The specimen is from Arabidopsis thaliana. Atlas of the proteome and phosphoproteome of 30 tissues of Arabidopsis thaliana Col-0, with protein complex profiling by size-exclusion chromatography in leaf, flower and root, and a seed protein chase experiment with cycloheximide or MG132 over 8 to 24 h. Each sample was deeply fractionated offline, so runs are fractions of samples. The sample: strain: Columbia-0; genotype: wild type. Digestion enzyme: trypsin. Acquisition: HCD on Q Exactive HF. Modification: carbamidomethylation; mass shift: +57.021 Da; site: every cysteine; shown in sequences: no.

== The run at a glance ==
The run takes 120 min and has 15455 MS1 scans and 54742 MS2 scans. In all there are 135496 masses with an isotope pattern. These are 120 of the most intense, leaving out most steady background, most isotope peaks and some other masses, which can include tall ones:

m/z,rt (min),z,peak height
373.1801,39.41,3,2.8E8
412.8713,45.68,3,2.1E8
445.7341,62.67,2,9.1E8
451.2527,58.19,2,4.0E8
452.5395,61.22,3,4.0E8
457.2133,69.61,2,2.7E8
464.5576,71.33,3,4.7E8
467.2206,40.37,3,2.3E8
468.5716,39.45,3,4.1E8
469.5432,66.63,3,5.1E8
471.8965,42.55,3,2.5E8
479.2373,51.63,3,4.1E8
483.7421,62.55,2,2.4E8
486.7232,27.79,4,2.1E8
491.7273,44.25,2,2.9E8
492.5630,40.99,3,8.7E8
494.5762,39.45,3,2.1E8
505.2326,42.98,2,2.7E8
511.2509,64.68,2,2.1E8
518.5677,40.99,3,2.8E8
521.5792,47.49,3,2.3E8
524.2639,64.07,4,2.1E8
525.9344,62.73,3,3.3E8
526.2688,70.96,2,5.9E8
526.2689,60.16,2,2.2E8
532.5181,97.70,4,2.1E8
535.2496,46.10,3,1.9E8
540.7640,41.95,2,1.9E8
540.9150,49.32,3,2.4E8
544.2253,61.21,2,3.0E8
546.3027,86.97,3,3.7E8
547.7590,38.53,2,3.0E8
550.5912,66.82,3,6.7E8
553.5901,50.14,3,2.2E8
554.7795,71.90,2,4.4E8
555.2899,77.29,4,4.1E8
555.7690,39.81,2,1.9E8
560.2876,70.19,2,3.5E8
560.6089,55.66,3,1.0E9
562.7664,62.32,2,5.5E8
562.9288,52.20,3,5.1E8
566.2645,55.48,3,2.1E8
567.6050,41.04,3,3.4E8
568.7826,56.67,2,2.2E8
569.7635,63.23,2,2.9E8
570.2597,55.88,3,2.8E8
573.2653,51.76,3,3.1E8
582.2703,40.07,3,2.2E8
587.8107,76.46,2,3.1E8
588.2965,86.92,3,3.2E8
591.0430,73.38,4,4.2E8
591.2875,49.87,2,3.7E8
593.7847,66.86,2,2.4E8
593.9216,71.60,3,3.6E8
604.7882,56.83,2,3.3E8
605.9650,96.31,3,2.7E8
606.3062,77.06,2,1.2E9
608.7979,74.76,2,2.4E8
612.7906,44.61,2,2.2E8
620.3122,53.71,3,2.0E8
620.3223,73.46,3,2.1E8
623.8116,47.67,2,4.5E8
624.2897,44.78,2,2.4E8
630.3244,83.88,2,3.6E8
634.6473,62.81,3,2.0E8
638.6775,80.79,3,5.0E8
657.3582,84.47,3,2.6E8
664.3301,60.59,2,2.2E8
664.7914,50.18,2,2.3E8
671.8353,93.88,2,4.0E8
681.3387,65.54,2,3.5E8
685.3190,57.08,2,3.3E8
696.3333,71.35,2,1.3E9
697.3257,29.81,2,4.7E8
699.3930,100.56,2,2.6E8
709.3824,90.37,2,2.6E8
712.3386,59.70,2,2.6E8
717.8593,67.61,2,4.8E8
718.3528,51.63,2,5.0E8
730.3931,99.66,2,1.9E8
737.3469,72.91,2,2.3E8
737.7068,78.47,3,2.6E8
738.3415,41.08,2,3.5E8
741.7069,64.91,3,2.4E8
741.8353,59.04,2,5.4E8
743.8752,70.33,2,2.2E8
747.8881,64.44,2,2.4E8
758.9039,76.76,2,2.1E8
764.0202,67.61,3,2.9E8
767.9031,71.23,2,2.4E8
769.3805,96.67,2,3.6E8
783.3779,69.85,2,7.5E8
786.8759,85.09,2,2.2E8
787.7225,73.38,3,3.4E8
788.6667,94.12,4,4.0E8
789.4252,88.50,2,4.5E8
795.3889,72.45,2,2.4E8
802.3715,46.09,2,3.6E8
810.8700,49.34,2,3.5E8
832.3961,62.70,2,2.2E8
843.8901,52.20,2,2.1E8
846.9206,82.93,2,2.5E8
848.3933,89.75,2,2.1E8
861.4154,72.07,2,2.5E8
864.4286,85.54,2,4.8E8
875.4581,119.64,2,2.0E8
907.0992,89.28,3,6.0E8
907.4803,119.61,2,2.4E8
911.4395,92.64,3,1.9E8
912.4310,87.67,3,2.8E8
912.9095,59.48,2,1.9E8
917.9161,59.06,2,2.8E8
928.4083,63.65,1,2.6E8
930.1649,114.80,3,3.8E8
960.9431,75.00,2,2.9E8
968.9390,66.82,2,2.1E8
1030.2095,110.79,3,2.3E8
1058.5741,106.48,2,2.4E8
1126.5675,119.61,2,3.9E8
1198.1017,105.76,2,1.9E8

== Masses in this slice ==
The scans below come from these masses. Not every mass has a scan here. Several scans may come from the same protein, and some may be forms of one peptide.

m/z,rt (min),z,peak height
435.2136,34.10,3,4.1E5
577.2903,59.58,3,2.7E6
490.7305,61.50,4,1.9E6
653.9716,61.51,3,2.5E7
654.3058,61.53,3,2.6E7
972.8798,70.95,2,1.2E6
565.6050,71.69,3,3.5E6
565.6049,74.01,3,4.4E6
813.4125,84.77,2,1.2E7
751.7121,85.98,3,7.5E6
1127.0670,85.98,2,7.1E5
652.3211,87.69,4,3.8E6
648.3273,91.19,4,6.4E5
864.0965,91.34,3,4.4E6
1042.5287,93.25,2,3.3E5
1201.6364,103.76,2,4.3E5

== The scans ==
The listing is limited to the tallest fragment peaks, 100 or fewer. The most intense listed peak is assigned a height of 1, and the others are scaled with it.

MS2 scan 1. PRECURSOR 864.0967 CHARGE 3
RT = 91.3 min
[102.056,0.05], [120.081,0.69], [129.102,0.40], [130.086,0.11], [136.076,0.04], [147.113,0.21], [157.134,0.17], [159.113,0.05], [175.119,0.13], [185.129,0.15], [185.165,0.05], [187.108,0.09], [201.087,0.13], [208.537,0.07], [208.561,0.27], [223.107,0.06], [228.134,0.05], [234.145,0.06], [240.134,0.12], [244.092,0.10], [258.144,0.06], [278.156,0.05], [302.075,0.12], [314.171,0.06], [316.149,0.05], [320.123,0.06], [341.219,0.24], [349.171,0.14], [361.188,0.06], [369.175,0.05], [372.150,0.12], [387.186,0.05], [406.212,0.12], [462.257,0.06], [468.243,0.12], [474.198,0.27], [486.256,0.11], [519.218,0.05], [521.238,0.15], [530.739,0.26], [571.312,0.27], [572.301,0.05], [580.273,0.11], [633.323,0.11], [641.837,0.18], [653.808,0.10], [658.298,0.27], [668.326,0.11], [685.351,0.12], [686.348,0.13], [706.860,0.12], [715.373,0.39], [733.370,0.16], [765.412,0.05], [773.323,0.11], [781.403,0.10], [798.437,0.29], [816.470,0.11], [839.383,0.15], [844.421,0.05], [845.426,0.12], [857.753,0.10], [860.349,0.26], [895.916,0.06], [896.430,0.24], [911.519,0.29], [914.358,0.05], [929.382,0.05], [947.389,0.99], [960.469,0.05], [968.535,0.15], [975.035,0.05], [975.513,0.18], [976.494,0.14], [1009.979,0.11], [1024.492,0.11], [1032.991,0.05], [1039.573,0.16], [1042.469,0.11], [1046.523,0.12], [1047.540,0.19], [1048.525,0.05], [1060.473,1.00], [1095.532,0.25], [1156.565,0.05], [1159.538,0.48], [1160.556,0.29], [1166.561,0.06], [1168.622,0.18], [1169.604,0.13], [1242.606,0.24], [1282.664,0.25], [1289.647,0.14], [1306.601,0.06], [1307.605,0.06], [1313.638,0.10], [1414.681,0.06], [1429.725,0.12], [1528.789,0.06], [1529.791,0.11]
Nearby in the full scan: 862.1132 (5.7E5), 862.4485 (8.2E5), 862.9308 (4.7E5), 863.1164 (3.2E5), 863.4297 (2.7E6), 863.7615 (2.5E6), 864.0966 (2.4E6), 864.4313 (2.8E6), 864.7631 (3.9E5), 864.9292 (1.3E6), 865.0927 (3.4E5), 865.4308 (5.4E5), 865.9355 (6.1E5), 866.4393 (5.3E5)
Peak labels: y1 +K at 147.113 | y2 +M at 278.156 | y3 +Q at 406.212 | y4 +D at 521.238 | y5 +H at 658.298 | y6 +D at 773.323 | y7 +S at 860.349 | y8 +S at 947.389 | y8 2+ at 474.198 | y9 +I at 1060.473 | y9 2+ at 530.739 | y10 +V at 1159.538 | y10 2+ at 580.273 | y11 +F at 1306.601 | y11 2+ at 653.808 | y15 2+ at 839.383 | y16 2+ +L at 895.916 | b2 +KE at 258.144 | b3 +E at 387.186 | b5 +AL at 571.312 | b6 +N at 685.351 | b7 +L at 798.437 | b8 +L at 911.519 | b9 +G at 968.535 | b10 +A at 1039.573 | b11 +E at 1168.622 | b12 +N at 1282.664 | b12 2+ at 641.837 | b13 +F at 1429.725 | b13 2+ at 715.373 | b14 +V at 1528.789 | y1-H2O at 129.102 | y1-NH3 at 130.086 | y8-H2O at 929.382 | y9-H2O at 1042.469 | b2-H2O at 240.134 | b3-H2O at 369.175 | b6-NH3 at 668.326 | b7-NH3 at 781.403 | b12-NH3 2+ at 633.323 | b13-NH3 2+ at 706.860 | prec-NH3 3+ at 857.753 | internal AL-CO at 157.134 | internal AL at 185.129 | internal EA at 201.087 | internal LN at 228.134 | internal EN at 244.092 | internal EAL at 314.171 | internal LNL at 341.219 | internal NFV at 361.188 | internal GAEN at 372.150 | Imm-E at 102.056 | Imm-F at 120.081 | y11 isotope at 1307.605 | b14 isotope at 1529.791
Candidates, best first:
  KEEALNLLGAENFVISSDHDQMK at M+2	99%
Source protein: Probable cinnamyl alcohol dehydrogenase 1 (CAD1, Q9CAI3)

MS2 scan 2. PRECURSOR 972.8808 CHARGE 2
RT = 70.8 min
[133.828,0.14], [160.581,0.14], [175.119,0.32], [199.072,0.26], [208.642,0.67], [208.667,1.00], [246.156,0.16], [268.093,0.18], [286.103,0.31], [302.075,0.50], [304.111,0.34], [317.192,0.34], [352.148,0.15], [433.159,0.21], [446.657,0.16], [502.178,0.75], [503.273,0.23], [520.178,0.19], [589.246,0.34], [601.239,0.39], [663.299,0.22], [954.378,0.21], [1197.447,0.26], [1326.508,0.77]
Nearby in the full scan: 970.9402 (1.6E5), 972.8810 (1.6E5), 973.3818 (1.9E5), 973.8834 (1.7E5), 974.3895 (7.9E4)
Peak labels: y1 +R at 175.119 | y2 +A at 246.156 | y3 +A at 317.192 | y4 +W at 503.273 | y5 +C at 663.299 | y7 +CM at 954.378 | y9 +NE at 1197.447 | y10 +E at 1326.508 | b3 +(+42.01)-SSS at 304.111 | b4 +E at 433.159 | b2-H2O at 199.072 | b3-H2O at 286.103 | b5-H2O at 502.178 | b6-H2O at 601.239
Candidates, best first:
  (+42.01)-SSSESVENECMCWAAR	99%
Source protein: Probable cinnamyl alcohol dehydrogenase 1 (CAD1, Q9CAI3)

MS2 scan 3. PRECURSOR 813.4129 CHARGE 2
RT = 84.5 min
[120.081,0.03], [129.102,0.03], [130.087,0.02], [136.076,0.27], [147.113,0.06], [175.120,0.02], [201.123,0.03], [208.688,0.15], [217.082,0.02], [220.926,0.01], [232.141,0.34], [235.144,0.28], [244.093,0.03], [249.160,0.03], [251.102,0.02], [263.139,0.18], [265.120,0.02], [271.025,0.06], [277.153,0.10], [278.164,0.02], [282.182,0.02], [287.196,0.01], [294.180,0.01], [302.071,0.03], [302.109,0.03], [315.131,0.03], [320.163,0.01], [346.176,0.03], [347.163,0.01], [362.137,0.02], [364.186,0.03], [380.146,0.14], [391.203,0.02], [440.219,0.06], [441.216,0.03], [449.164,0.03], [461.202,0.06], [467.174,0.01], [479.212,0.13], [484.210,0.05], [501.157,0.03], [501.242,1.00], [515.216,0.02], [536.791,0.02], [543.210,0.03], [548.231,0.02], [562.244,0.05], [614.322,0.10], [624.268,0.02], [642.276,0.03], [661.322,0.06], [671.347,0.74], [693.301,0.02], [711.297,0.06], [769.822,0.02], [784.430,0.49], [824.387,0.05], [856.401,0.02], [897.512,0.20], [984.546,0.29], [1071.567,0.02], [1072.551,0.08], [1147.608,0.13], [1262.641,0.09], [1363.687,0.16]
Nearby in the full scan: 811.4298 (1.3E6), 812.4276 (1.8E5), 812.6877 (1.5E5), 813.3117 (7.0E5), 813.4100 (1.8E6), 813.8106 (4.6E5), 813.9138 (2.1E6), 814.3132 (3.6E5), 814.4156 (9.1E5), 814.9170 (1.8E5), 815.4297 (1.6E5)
Peak labels: y1 +R at 175.120 | y2 +G at 232.141 | y3 +D at 347.163 | y5 +PG at 501.242 | y6 +I at 614.322 | y7 +G at 671.347 | y8 +I at 784.430 | y9 +I at 897.512 | y10 +S at 984.546 | y11 +Y at 1147.608 | y12 +D at 1262.641 | y13 +T at 1363.687 | b2 +VY at 263.139 | b3 +T at 364.186 | b4 +D at 479.212 | b5 +Y at 642.276 | y5-NH3 at 484.210 | b3-H2O at 346.176 | b4-H2O at 461.202 | b5-H2O at 624.268 | b6-H2O at 711.297 | b7-H2O at 824.387 | a2 at 235.144 | internal SI at 201.123 | internal TD at 217.082 | internal YS at 251.102 | internal YT at 265.120 | internal YTD-H2O at 362.137 | internal YTD at 380.146 | internal TDYS at 467.174 | internal YTDY at 543.210 | Imm-Y at 136.076
Candidates, best first:
  VYTDYSIIGIPGDGR	99%
Source protein: OVARIAN TUMOR DOMAIN-containing deubiquitinating enzyme 4 (OTU4, Q8LBZ4)

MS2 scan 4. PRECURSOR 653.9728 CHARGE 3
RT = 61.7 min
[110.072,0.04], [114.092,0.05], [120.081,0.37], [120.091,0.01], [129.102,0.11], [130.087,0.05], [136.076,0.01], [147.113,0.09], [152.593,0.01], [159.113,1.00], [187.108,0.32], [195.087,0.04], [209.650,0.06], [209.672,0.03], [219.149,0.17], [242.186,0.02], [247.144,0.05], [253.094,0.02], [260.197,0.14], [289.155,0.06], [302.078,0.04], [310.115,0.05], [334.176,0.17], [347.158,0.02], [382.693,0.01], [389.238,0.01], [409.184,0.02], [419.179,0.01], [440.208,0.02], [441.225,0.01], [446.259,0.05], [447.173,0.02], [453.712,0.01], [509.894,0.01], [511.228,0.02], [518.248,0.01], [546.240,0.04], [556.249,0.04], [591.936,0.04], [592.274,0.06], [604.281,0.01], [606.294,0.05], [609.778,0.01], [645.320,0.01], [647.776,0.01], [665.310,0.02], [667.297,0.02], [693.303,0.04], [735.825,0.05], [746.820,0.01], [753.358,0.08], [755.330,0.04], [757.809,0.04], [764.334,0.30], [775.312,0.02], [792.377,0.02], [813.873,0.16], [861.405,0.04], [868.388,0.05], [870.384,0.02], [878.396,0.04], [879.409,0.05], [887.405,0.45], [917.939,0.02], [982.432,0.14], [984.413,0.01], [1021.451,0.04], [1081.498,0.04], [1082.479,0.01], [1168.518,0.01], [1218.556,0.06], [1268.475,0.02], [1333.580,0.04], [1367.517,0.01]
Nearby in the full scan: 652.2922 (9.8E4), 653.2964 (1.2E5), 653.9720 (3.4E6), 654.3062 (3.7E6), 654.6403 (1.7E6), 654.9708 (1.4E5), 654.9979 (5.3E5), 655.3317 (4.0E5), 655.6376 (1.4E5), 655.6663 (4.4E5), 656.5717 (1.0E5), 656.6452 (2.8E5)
Peak labels: y1 +K at 147.113 | y2 +L at 260.197 | y3 +E at 389.238 | y4 +G at 446.259 | y5 +C at 606.294 | y6 +F at 753.358 | y7 +D at 868.388 | y8 +N at 982.432 | y9 +V at 1081.498 | y10 +H at 1218.556 | y10 2+ at 609.778 | y11 +D at 1333.580 | y11 2+ at 667.297 | y12 2+ +H at 735.825 | y13 2+ +G at 764.334 | y14 2+ +V at 813.873 | y15 2+ +F at 887.405 | y15 3+ at 591.936 | b2 +SV at 187.108 | b3 +F at 334.176 | b8 at 879.409 | b8 2+ at 440.208 | b11 2+ +VND at 604.281 | y1-H2O at 129.102 | y1-NH3 at 130.087 | y2-H2O at 242.186 | y13-H2O 2+ at 755.330 | y15-H2O 2+ at 878.396 | b8-H2O at 861.405 | a2 at 159.113 | internal GH at 195.087 | internal VF-CO at 219.149 | internal VF at 247.144 | internal HD at 253.094 | internal GHD at 310.115 | internal VGHD at 409.184 | internal FVGH at 441.225 | internal GHDH at 447.173 | Imm-H at 110.072 | Imm-F at 120.081 | y15 3+ isotope at 592.274
Candidates, best first:
  SVFVGHDHVNDFCGELK	99%
Source protein: Probable inactive purple acid phosphatase 29 (PAP29, Q9FMK9)

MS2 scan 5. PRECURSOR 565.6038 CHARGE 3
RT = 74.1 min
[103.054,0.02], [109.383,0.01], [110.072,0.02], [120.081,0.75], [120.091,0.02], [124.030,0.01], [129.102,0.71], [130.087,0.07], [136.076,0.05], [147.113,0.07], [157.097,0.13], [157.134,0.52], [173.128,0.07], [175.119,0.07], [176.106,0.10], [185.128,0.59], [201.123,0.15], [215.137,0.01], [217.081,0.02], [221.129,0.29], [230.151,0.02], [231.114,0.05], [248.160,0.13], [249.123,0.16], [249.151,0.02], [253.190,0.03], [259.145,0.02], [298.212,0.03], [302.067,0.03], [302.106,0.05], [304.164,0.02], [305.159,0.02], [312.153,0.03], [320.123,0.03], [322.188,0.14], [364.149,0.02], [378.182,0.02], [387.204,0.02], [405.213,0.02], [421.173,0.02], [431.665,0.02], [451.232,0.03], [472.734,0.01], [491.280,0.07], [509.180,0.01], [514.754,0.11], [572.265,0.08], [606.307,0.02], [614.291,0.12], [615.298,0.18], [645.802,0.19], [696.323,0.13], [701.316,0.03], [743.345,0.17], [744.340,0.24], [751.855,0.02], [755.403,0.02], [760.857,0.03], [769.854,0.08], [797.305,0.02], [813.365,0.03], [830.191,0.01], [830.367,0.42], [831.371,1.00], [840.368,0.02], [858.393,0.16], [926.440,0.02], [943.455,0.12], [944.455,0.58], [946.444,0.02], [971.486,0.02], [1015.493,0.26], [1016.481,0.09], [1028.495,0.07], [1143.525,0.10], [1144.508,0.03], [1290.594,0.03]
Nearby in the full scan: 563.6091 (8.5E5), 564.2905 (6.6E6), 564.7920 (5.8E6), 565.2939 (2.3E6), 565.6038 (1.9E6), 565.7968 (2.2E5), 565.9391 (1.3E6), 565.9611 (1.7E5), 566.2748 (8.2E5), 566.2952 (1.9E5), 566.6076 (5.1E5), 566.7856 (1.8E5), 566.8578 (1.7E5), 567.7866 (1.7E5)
Peak labels: y1 +K at 147.113 | y2 +T at 248.160 | y5 +GSV at 491.280 | y6 +D at 606.307 | y8 +DH at 858.393 | y9 +I at 971.486 | y10 +G at 1028.495 | y10 2+ at 514.754 | y11 +N(+0.98) at 1143.525 | y11 2+ at 572.265 | y12 +F at 1290.594 | y12 2+ at 645.802 | y13 2+ +T at 696.323 | y14 2+ +F at 769.854 | b2 +GV at 157.097 | b3 +F at 304.164 | b4 +T at 405.213 | y1-NH3 at 130.087 | y2-H2O at 230.151 | y14-H2O 2+ at 760.857 | b4-H2O at 387.204 | a2 at 129.102 | internal FN(+0.98)G at 320.123 | internal TFN(+0.98) at 364.149 | internal TFN(+0.98)G at 421.173 | Imm-H at 110.072 | Imm-F at 120.081
Candidates, best first:
  GVFTFN(+0.98)GIDHDGSVTK	99%
Source protein: Probable cinnamyl alcohol dehydrogenase 1 (CAD1, Q9CAI3)

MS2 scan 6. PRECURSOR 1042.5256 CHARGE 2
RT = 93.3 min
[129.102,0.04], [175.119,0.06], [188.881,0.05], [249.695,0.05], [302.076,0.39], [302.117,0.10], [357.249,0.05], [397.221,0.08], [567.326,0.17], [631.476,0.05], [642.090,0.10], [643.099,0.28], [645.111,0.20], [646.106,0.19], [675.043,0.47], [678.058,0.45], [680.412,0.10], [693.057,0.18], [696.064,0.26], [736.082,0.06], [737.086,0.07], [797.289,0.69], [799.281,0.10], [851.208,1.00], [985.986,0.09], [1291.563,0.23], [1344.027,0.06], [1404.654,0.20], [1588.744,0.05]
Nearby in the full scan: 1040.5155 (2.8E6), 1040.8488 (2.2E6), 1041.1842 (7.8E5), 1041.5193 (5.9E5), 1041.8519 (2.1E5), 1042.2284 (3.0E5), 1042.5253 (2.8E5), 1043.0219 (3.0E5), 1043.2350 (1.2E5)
Peak labels: y1 +R at 175.119 | y11 at 1291.563 | y12 +L at 1404.654 | y14 +AI at 1588.744 | y17 2+ +PWV at 985.986 | b3 +IPW at 397.221 | b5 +VA at 567.326 | b6 +I at 680.412
Candidates, best first:
  IPWVAILGNHDQESTFTR	90%
Source protein: Probable inactive purple acid phosphatase 29 (PAP29, Q9FMK9)

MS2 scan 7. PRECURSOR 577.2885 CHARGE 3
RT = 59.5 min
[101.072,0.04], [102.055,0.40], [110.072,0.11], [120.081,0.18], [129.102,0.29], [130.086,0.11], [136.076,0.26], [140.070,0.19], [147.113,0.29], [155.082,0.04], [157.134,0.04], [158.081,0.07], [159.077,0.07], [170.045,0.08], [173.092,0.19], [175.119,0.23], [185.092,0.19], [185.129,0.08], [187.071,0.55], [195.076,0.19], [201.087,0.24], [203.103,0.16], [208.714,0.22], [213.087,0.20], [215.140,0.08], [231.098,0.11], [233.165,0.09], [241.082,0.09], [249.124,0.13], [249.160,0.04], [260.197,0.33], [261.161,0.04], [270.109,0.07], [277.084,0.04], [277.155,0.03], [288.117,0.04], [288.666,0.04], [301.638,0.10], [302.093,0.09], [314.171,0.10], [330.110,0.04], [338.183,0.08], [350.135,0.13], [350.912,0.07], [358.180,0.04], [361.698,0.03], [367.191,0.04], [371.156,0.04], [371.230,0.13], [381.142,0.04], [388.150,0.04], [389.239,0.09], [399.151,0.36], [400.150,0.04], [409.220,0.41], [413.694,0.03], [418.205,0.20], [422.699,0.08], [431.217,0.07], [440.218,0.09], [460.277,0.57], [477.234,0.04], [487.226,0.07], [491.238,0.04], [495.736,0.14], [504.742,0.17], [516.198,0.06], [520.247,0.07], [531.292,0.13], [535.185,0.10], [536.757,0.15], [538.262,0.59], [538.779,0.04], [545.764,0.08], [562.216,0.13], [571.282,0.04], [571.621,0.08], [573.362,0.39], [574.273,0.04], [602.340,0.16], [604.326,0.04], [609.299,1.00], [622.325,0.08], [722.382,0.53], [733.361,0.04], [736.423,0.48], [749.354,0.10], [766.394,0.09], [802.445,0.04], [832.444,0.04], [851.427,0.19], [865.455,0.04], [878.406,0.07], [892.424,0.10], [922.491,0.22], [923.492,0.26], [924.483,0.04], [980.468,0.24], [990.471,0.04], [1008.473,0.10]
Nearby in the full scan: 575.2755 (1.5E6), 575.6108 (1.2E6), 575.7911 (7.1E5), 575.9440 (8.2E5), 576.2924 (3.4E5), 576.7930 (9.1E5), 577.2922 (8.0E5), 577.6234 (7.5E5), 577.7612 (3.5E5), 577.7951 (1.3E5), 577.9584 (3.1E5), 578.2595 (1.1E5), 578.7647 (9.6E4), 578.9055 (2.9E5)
Peak labels: y1 +R at 175.119 | y2 +Y at 338.183 | y3 +A at 409.220 | y4 +E at 538.262 | y5 +A at 609.299 | y6 +L at 722.382 | y6 2+ at 361.698 | y7 +E at 851.427 | y8 +E at 980.468 | b5 at 622.325 | b7 2+ +QE at 440.218 | b8 +E at 1008.473 | b8 2+ at 504.742 | y4-H2O at 520.247 | y9-H2O 2+ at 545.764 | b4-H2O at 491.238 | b5-H2O at 604.326 | b6-NH3 at 733.361 | b7-H2O 2+ at 431.217 | b8-H2O at 990.471 | b8-H2O 2+ at 495.736 | a1 at 102.055 | prec-H2O 3+ at 571.282 | internal ELA at 314.171 | Imm-Q at 101.072 | Imm-H at 110.072 | Imm-Y at 136.076
Candidates, best first:
  EKHNLQEELAEAYR	99%
Source protein: Myosin heavy chain-like protein (C24_LOCUS7709, A0A5S9WY24)
Likely also present: ETGEYIAELK [z=2] - y1 at 147.113 | b2 at 231.098 | y2 at 260.197 | b3 at 288.117 | y3 at 389.239 | y4 at 460.277 | y5 at 573.362 | y6 at 736.423 | y8 at 922.491

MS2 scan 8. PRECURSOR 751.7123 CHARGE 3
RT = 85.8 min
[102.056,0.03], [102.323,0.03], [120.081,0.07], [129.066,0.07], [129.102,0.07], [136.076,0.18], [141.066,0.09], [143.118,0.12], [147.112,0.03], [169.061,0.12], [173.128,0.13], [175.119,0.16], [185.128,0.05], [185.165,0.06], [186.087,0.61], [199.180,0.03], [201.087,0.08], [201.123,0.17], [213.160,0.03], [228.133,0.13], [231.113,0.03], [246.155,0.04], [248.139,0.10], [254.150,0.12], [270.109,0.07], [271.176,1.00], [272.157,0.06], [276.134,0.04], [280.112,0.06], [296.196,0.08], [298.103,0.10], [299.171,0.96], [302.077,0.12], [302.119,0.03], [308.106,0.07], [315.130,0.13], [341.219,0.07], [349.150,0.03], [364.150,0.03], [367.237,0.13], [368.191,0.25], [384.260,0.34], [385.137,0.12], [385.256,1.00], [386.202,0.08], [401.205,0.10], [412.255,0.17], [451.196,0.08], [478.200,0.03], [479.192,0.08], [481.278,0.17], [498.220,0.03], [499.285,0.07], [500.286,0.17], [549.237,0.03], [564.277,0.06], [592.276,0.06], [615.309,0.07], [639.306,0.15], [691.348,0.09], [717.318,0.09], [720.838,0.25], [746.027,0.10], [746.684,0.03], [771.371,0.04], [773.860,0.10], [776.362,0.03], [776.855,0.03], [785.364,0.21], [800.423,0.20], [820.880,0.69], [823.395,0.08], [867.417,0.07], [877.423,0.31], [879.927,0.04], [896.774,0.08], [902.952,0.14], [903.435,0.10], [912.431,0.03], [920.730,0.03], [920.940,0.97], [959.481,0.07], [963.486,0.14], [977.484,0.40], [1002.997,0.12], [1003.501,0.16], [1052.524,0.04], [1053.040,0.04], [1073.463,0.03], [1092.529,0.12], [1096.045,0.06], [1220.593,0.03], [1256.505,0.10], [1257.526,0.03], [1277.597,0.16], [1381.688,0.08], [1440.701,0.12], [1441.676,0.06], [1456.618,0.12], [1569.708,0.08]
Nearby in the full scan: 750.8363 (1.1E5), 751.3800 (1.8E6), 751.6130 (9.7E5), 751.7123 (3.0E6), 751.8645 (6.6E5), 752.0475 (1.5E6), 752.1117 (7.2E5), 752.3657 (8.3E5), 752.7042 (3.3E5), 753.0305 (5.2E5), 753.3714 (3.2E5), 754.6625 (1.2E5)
Peak labels: y1 +R at 175.119 | y3 +PI at 385.256 | y4 +D at 500.286 | y5 +D at 615.309 | y7 +GK at 800.423 | y8 +Y at 963.486 | y9 +E at 1092.529 | y10 +Q at 1220.593 | y11 +G at 1277.597 | y11 2+ at 639.306 | y12 2+ +Y at 720.838 | y13 +E at 1569.708 | y13 2+ at 785.364 | y14 2+ +A at 820.880 | y15 2+ +I at 877.423 | y16 2+ +S at 920.940 | y17 2+ +I at 977.484 | b2 +AG at 129.066 | b3 +G at 186.087 | b4 +L at 299.171 | b5 +I at 412.255 | b6 +S at 499.285 | y2-NH3 at 271.176 | y13-H2O 2+ at 776.362 | y13-NH3 2+ at 776.855 | y16-NH3 2+ at 912.431 | b6-H2O at 481.278 | a5 at 384.260 | internal IS-CO at 173.128 | internal IA at 185.128 | internal AE at 201.087 | internal IS at 201.123 | internal GGL at 228.133 | internal GQE at 315.130 | internal GGLI at 341.219 | internal YGQ at 349.150 | internal AEY at 364.150 | internal SIAE at 401.205 | Imm-E at 102.056 | Imm-Y at 136.076
Candidates, best first:
  AGGLISIAEYGQEYGKDDPIR at M+1	99%
Source protein: OVARIAN TUMOR DOMAIN-containing deubiquitinating enzyme 4 (OTU4, Q8LBZ4)

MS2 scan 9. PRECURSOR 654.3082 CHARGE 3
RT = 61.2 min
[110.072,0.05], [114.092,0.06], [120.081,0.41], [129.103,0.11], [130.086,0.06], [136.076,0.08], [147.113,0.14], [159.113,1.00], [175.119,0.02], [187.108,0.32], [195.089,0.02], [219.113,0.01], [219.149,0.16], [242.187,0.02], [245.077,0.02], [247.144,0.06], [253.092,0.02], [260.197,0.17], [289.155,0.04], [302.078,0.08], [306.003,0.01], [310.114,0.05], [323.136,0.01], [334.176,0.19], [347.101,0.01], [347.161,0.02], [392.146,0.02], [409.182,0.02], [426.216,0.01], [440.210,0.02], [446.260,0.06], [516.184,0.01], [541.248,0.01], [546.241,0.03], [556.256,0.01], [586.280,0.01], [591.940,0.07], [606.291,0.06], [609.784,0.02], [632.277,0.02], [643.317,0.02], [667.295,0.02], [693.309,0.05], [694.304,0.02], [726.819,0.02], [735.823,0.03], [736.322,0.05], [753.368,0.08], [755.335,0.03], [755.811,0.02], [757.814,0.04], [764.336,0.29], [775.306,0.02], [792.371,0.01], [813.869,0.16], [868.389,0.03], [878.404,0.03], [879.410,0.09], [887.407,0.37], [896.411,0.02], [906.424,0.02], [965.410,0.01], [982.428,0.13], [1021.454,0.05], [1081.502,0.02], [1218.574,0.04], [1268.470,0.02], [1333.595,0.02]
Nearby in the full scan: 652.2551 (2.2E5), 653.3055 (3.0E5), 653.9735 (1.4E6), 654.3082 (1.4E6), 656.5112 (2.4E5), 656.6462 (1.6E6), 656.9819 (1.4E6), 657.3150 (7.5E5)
Peak labels: y1 +K at 147.113 | y2 +L at 260.197 | y4 +GE at 446.260 | y5 +C at 606.291 | y6 +F at 753.368 | y7 +D at 868.389 | y8 +N at 982.428 | y9 +V at 1081.502 | y9 2+ at 541.248 | y10 +H at 1218.574 | y10 2+ at 609.784 | y11 +D at 1333.595 | y11 2+ at 667.295 | y12 2+ +H at 735.823 | y13 2+ +G at 764.336 | y14 2+ +V at 813.869 | y15 2+ +F at 887.407 | y15 3+ at 591.940 | b2 +SV at 187.108 | b3 +F at 334.176 | b8 at 879.410 | b8 2+ at 440.210 | y1-H2O at 129.103 | y1-NH3 at 130.086 | y2-H2O at 242.187 | y8-NH3 at 965.410 | y12-H2O 2+ at 726.819 | y13-H2O 2+ at 755.335 | y13-NH3 2+ at 755.811 | y15-H2O 2+ at 878.404 | a2 at 159.113 | internal GH at 195.089 | internal VF-CO at 219.149 | internal VF at 247.144 | internal HD at 253.092 | internal GHD at 310.114 | internal CGE at 347.101 | internal VGHD at 409.182 | Imm-H at 110.072 | Imm-F at 120.081 | y12 2+ isotope at 736.322
Candidates, best first:
  SVFVGHDHVNDFCGELK at M+1	99%
Source protein: Probable inactive purple acid phosphatase 29 (PAP29, Q9FMK9)

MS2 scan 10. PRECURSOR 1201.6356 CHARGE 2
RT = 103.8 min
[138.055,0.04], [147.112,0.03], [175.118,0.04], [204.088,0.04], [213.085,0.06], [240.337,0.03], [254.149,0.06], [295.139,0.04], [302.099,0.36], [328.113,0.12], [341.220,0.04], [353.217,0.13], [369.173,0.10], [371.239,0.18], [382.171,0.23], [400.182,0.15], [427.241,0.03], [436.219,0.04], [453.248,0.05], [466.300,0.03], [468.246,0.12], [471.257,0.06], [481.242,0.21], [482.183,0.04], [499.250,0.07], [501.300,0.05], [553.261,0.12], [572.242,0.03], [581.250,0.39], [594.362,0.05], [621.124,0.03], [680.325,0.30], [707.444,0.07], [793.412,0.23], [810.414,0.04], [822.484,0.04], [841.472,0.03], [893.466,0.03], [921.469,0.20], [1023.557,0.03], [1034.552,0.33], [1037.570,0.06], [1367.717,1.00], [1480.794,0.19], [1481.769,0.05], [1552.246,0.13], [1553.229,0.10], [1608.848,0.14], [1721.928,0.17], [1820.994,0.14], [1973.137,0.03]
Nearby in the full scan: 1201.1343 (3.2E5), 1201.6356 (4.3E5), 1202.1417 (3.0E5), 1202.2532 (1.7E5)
Peak labels: y1 +R at 175.118 | y3 +PV at 371.239 | y7 at 841.472 | y12 at 1367.717 | y13 +I at 1480.794 | y14 +Q at 1608.848 | y15 +I at 1721.928 | y16 +V at 1820.994 | y19 2+ +PGV at 1037.570 | b2 +DP at 213.085 | b3 +D at 328.113 | b5 +PG at 482.183 | b6 +V at 581.250 | b7 +V at 680.325 | b8 +I at 793.412 | b9 +Q at 921.469 | b10 +I at 1034.552 | a6 at 553.261 | a9 at 893.466 | internal PGV at 254.149 | internal VIQ at 341.220 | internal PGVV at 353.217 | internal DPGV at 369.173 | internal PGVVI at 466.300 | internal PGVVIQ at 594.362
Candidates, best first:
  DPDPGVVIQIPVTNDVEELPVR at M+1	98%
Source protein: FIP1[III]-like protein (FIPS3, F4JC20)

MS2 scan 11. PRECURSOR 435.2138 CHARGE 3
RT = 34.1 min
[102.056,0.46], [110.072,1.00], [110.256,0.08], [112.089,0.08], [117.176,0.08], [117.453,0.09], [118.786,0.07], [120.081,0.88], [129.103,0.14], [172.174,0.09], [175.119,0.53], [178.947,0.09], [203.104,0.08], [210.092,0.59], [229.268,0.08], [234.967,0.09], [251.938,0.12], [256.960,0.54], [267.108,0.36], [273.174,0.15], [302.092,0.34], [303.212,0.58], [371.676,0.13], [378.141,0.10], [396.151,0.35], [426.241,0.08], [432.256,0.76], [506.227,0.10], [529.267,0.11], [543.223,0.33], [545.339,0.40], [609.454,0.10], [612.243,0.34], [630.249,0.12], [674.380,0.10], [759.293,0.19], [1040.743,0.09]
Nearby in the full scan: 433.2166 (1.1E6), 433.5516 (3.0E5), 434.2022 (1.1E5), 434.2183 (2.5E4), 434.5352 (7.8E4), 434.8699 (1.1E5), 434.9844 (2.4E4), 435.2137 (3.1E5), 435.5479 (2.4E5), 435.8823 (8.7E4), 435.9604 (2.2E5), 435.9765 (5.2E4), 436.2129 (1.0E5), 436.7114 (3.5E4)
Peak labels: y1 +R at 175.119 | y2 +K at 303.212 | y3 +E at 432.256 | y4 +I at 545.339 | y4 2+ at 273.174 | y5 +E at 674.380 | b2 +HE at 267.108 | b3 +E at 396.151 | b4 +F at 543.223 | b5 +S at 630.249 | b6 +E at 759.293 | b3-H2O at 378.141 | b5-H2O at 612.243 | Imm-E at 102.056 | Imm-H at 110.072 | Imm-F at 120.081
Candidates, best first:
  HEEFSEIEKR	99%
Source protein: FIP1[III]-like protein (FIPS3, F4JC20)

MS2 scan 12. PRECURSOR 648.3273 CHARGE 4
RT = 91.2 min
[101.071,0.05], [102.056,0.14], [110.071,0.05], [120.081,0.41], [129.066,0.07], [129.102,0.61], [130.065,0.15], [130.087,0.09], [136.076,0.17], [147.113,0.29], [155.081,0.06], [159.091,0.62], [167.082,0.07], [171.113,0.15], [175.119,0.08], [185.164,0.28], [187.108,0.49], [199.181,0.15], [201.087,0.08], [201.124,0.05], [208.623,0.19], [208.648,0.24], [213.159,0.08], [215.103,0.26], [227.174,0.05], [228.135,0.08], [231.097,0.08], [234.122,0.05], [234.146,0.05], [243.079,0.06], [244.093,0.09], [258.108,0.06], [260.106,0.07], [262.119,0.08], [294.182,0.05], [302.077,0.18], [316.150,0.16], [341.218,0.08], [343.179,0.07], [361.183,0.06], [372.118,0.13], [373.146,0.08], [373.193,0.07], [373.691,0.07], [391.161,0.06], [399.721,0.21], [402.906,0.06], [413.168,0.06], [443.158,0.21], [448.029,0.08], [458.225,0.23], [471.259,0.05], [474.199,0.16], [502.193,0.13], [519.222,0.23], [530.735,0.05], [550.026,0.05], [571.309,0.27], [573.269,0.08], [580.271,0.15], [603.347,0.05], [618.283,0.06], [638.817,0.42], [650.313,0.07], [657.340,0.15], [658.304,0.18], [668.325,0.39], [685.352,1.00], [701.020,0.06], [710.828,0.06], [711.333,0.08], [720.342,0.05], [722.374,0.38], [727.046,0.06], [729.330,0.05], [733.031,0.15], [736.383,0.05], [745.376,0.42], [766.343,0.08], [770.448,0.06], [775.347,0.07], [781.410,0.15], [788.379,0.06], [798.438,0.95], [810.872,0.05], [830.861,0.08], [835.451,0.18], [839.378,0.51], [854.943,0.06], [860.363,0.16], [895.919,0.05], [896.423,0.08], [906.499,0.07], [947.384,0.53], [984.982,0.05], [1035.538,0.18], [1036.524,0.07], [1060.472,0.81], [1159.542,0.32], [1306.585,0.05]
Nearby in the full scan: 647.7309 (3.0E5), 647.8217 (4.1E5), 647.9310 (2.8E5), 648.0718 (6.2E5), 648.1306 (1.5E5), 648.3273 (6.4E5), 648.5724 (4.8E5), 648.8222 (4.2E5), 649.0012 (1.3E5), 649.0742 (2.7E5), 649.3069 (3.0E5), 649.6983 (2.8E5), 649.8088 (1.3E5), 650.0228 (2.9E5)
Peak labels: y1 +K at 147.113 | y5 at 658.304 | y7 +SD at 860.363 | y8 +S at 947.384 | y8 2+ at 474.199 | y9 +I at 1060.472 | y9 2+ at 530.735 | y10 +V at 1159.542 | y10 2+ at 580.271 | y12 2+ +NF at 710.828 | y13 2+ +E at 775.347 | y14 2+ +A at 810.872 | y15 2+ +G at 839.378 | y16 2+ +L at 895.919 | b4 at 458.225 | b5 +L at 571.309 | b6 +N at 685.352 | b6 2+ at 343.179 | b7 +L at 798.438 | b7 2+ at 399.721 | y1-H2O at 129.102 | y1-NH3 at 130.087 | y13-H2O 2+ at 766.343 | y15-NH3 2+ at 830.861 | b6-NH3 at 668.325 | b7-NH3 at 781.410 | internal GA at 129.066 | internal LG at 171.113 | internal VI-CO at 185.164 | internal LL-CO at 199.181 | internal EA at 201.087 | internal IS at 201.124 | internal VI at 213.159 | internal LL at 227.174 | internal LN at 228.135 | internal NF-CO at 234.122 | internal EN at 244.093 | internal GAE at 258.108 | internal QM at 260.106 | internal NF at 262.119 | internal LNL at 341.218 | internal ENF at 391.161 | Imm-Q at 101.071 | Imm-E at 102.056 | Imm-H at 110.071 | Imm-F at 120.081 | y12 2+ isotope at 711.333 | y16 2+ isotope at 896.423
Candidates, best first:
  KEEALNLLGAENFVISSDHDQMK at M+2	99%
Source protein: Probable cinnamyl alcohol dehydrogenase 1 (CAD1, Q9CAI3)

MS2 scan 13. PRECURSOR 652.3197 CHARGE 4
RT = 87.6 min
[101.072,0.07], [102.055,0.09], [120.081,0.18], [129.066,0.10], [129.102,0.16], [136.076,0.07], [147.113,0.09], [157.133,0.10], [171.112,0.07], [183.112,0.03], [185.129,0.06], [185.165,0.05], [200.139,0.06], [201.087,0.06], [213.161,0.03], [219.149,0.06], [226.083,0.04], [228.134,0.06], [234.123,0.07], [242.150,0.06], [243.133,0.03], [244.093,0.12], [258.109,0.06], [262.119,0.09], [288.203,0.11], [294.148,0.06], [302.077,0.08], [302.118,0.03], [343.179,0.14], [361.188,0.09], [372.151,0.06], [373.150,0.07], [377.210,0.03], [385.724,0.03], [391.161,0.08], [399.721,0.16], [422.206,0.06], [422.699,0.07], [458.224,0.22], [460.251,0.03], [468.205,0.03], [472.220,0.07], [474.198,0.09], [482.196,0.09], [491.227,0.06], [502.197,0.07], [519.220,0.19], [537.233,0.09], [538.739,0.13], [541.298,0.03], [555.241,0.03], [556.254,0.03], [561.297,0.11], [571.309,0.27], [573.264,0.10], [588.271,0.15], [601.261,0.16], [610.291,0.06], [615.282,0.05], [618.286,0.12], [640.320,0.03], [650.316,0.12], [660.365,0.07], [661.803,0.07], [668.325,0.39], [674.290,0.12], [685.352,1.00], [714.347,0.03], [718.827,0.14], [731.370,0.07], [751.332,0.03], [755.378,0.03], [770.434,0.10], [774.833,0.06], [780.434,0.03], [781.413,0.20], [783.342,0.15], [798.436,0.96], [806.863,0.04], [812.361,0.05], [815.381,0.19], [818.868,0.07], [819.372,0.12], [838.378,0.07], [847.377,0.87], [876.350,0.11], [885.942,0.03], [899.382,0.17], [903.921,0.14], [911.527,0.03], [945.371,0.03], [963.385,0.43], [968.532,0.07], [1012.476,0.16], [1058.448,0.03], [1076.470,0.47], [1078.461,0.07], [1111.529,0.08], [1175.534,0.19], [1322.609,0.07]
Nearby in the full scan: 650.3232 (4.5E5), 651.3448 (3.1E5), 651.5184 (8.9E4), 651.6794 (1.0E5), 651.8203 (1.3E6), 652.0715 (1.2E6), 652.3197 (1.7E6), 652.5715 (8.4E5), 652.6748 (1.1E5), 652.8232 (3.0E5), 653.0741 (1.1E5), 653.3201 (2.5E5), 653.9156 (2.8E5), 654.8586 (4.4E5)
Peak labels: y1 +K at 147.113 | y2 +M(+15.99) at 294.148 | y3 +Q at 422.206 | y4 +D at 537.233 | y5 +H at 674.290 | y7 +SD at 876.350 | y8 +S at 963.385 | y8 2+ at 482.196 | y9 +I at 1076.470 | y9 2+ at 538.739 | y10 +V at 1175.534 | y10 2+ at 588.271 | y11 +F at 1322.609 | y11 2+ at 661.803 | y12 2+ +N at 718.827 | y13 2+ +E at 783.342 | y14 2+ +A at 818.868 | y15 2+ +G at 847.377 | y16 2+ +L at 903.921 | b4 at 458.224 | b5 +L at 571.309 | b6 +N at 685.352 | b6 2+ at 343.179 | b7 +L at 798.436 | b7 2+ at 399.721 | b8 +L at 911.527 | b9 +G at 968.532 | y1-H2O at 129.102 | y4-H2O at 519.220 | y5-CH4SO at 610.291 | y8-CH4SO at 899.382 | y8-H2O at 945.371 | y9-CH4SO at 1012.476 | y9-H2O at 1058.448 | y10-CH4SO at 1111.529 | y13-NH3 2+ at 774.833 | y15-CH4SO 2+ at 815.381 | y15-H2O 2+ at 838.378 | b6-NH3 at 668.325 | b7-NH3 at 781.413 | internal GA at 129.066 | internal AL-CO at 157.133 | internal LG at 171.112 | internal AL at 185.129 | internal VI-CO at 185.165 | internal LN-CO at 200.139 | internal EA at 201.087 | internal VI at 213.161 | internal EN-H2O at 226.083 | internal LN at 228.134 | internal NF-CO at 234.123 | internal LGA at 242.150 | internal EN at 244.093 | internal GAE at 258.109 | internal NF at 262.119 | internal NFV at 361.188 | internal GAEN at 372.151 | internal ENF-H2O at 373.150 | internal ENF at 391.161 | Imm-Q at 101.072 | Imm-E at 102.055 | Imm-F at 120.081 | y14 2+ isotope at 819.372
Candidates, best first:
  KEEALNLLGAENFVISSDHDQM(+15.99)K at M+2	99%
Source protein: Probable cinnamyl alcohol dehydrogenase 1 (CAD1, Q9CAI3)

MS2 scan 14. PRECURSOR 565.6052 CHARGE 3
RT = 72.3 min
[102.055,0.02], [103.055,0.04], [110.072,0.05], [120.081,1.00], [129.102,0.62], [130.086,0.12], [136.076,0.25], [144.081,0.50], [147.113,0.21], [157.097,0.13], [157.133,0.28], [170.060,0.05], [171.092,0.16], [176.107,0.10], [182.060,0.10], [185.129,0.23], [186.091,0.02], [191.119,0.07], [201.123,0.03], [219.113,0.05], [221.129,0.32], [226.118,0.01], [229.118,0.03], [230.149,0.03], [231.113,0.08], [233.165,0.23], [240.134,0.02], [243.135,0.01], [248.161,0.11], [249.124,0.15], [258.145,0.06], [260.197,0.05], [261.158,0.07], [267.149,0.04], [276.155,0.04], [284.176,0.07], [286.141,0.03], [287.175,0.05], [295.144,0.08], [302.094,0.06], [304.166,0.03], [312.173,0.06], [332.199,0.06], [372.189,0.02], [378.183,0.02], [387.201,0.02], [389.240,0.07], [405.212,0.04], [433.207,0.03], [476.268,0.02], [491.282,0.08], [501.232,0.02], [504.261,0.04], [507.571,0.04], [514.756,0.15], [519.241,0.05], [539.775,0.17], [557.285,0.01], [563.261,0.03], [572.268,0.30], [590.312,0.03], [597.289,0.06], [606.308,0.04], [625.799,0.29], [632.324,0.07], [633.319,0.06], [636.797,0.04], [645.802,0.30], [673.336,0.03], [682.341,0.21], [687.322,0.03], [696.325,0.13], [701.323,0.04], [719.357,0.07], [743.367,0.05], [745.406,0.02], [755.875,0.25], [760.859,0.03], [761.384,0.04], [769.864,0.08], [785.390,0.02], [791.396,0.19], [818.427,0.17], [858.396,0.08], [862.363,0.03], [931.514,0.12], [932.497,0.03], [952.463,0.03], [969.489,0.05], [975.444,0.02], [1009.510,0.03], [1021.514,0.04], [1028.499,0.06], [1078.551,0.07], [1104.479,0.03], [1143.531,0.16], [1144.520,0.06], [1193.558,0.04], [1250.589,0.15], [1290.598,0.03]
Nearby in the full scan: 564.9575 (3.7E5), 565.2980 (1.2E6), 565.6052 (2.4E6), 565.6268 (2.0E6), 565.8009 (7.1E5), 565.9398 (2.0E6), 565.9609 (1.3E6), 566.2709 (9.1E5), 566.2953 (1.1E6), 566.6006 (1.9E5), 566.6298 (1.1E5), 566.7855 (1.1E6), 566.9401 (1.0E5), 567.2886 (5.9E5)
Same precursor as scan 5, but 2 min earlier. Shared peaks include that scan's y10, y10 2+, y11, y11 2+, y12, y12 2+, y13 2+ and y14 2+.
Peak labels: y1 +K at 147.113 | y2 +T at 248.161 | y5 +GSV at 491.282 | y6 +D at 606.308 | y7 +H at 743.367 | y7 2+ at 372.189 | y8 +D at 858.396 | y10 +GI at 1028.499 | y10 2+ at 514.756 | y11 +N(+0.98) at 1143.531 | y11 2+ at 572.268 | y12 +F at 1290.598 | y12 2+ at 645.802 | y13 2+ +T at 696.325 | y14 2+ +F at 769.864 | b2 +GV at 157.097 | b3 +F at 304.166 | b4 +T at 405.212 | y1-NH3 at 130.086 | y2-H2O at 230.149 | y6-NH3 2+ at 295.144 | y11-H2O 2+ at 563.261 | y12-H2O 2+ at 636.797 | y13-H2O 2+ at 687.322 | y14-H2O 2+ at 760.859 | b4-H2O at 387.201 | a2 at 129.102 | internal N(+0.98)GI at 286.141 | internal FN(+0.98)GI at 433.207 | Imm-H at 110.072 | Imm-F at 120.081
Candidates, best first:
  GVFTFN(+0.98)GIDHDGSVTK	99%
Source protein: Probable cinnamyl alcohol dehydrogenase 1 (CAD1, Q9CAI3)

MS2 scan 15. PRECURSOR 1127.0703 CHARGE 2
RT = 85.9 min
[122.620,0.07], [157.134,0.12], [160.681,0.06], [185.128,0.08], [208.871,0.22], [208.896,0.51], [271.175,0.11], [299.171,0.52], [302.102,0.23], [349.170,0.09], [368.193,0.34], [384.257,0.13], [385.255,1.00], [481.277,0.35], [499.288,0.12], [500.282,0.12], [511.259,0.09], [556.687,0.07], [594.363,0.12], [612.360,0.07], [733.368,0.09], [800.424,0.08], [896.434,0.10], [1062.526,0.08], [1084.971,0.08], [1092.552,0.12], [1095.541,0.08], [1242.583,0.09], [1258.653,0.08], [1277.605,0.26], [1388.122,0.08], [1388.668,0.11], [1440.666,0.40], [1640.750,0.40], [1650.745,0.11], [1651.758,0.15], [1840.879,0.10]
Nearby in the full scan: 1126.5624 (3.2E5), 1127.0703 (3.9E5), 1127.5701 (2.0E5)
Peak labels: y3 +PIR at 385.255 | y4 +D at 500.282 | y7 +GKD at 800.424 | y9 +EY at 1092.552 | y11 +GQ at 1277.605 | y12 +Y at 1440.666 | y14 +AE at 1640.750 | y16 +SI at 1840.879 | y19 2+ +GLI at 1062.526 | b4 at 299.171 | b6 +IS at 499.288 | b7 +I at 612.360 | y2-NH3 at 271.175 | b6-H2O at 481.277 | b7-H2O at 594.363 | internal IA-CO at 157.134 | internal IA at 185.128
Candidates, best first:
  AGGLISIAEYGQEYGKDDPIR at M+1	99%
Source protein: OVARIAN TUMOR DOMAIN-containing deubiquitinating enzyme 4 (OTU4, Q8LBZ4)

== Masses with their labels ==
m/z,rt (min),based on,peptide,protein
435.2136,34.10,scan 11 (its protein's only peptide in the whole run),HEEFSEIEKR,FIPS3 (rests on one peptide)
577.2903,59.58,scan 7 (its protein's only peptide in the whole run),EKHNLQEELAEAYR,Myosin heavy chain-like protein (A0A5S9WY24) (rests on one peptide)
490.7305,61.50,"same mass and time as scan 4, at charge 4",SVFVGHDHVNDFCGELK,PAP29
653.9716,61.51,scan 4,SVFVGHDHVNDFCGELK,PAP29
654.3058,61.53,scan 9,SVFVGHDHVNDFCGELK at M+1,PAP29
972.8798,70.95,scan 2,(+42.01)-SSSESVENECMCWAAR,CAD1
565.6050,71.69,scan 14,GVFTFN(+0.98)GIDHDGSVTK,CAD1
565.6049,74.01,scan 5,GVFTFN(+0.98)GIDHDGSVTK,CAD1
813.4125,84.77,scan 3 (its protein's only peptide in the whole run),VYTDYSIIGIPGDGR,OTU4 (rests on one peptide)
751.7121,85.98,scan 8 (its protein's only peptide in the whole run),AGGLISIAEYGQEYGKDDPIR at M+1,OTU4 (rests on one peptide)
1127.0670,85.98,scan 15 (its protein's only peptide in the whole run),AGGLISIAEYGQEYGKDDPIR at M+1,OTU4 (rests on one peptide)
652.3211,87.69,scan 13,KEEALNLLGAENFVISSDHDQM(+15.99)K at M+2,CAD1
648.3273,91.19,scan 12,KEEALNLLGAENFVISSDHDQMK at M+2,CAD1
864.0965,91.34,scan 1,KEEALNLLGAENFVISSDHDQMK at M+2,CAD1
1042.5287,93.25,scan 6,IPWVAILGNHDQESTFTR,PAP29
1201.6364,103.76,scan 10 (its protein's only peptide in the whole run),DPDPGVVIQIPVTNDVEELPVR at M+1,FIPS3 (rests on one peptide)

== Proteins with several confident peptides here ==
- Scans 1, 2, 5, 12, 13 and 14: 3 peptides of Probable cinnamyl alcohol dehydrogenase 1 (CAD1, Q9CAI3). These scans cover residues 2-17, 118-133 and 218-240 of its 355 residues.
- Scans 3, 8 and 15: 2 peptides of OVARIAN TUMOR DOMAIN-containing deubiquitinating enzyme 4 (OTU4, Q8LBZ4). These scans cover residues 164-178 and 271-291 of its 317 residues.
- Scans 4, 6 and 9: 2 peptides of Probable inactive purple acid phosphatase 29 (PAP29, Q9FMK9). These scans cover residues 128-145 and 298-314 of its 389 residues.
- Scans 10 and 11: 2 peptides of FIP1[III]-like protein (FIPS3, F4JC20). These scans cover residues 221-242 and 680-689 of its 997 residues.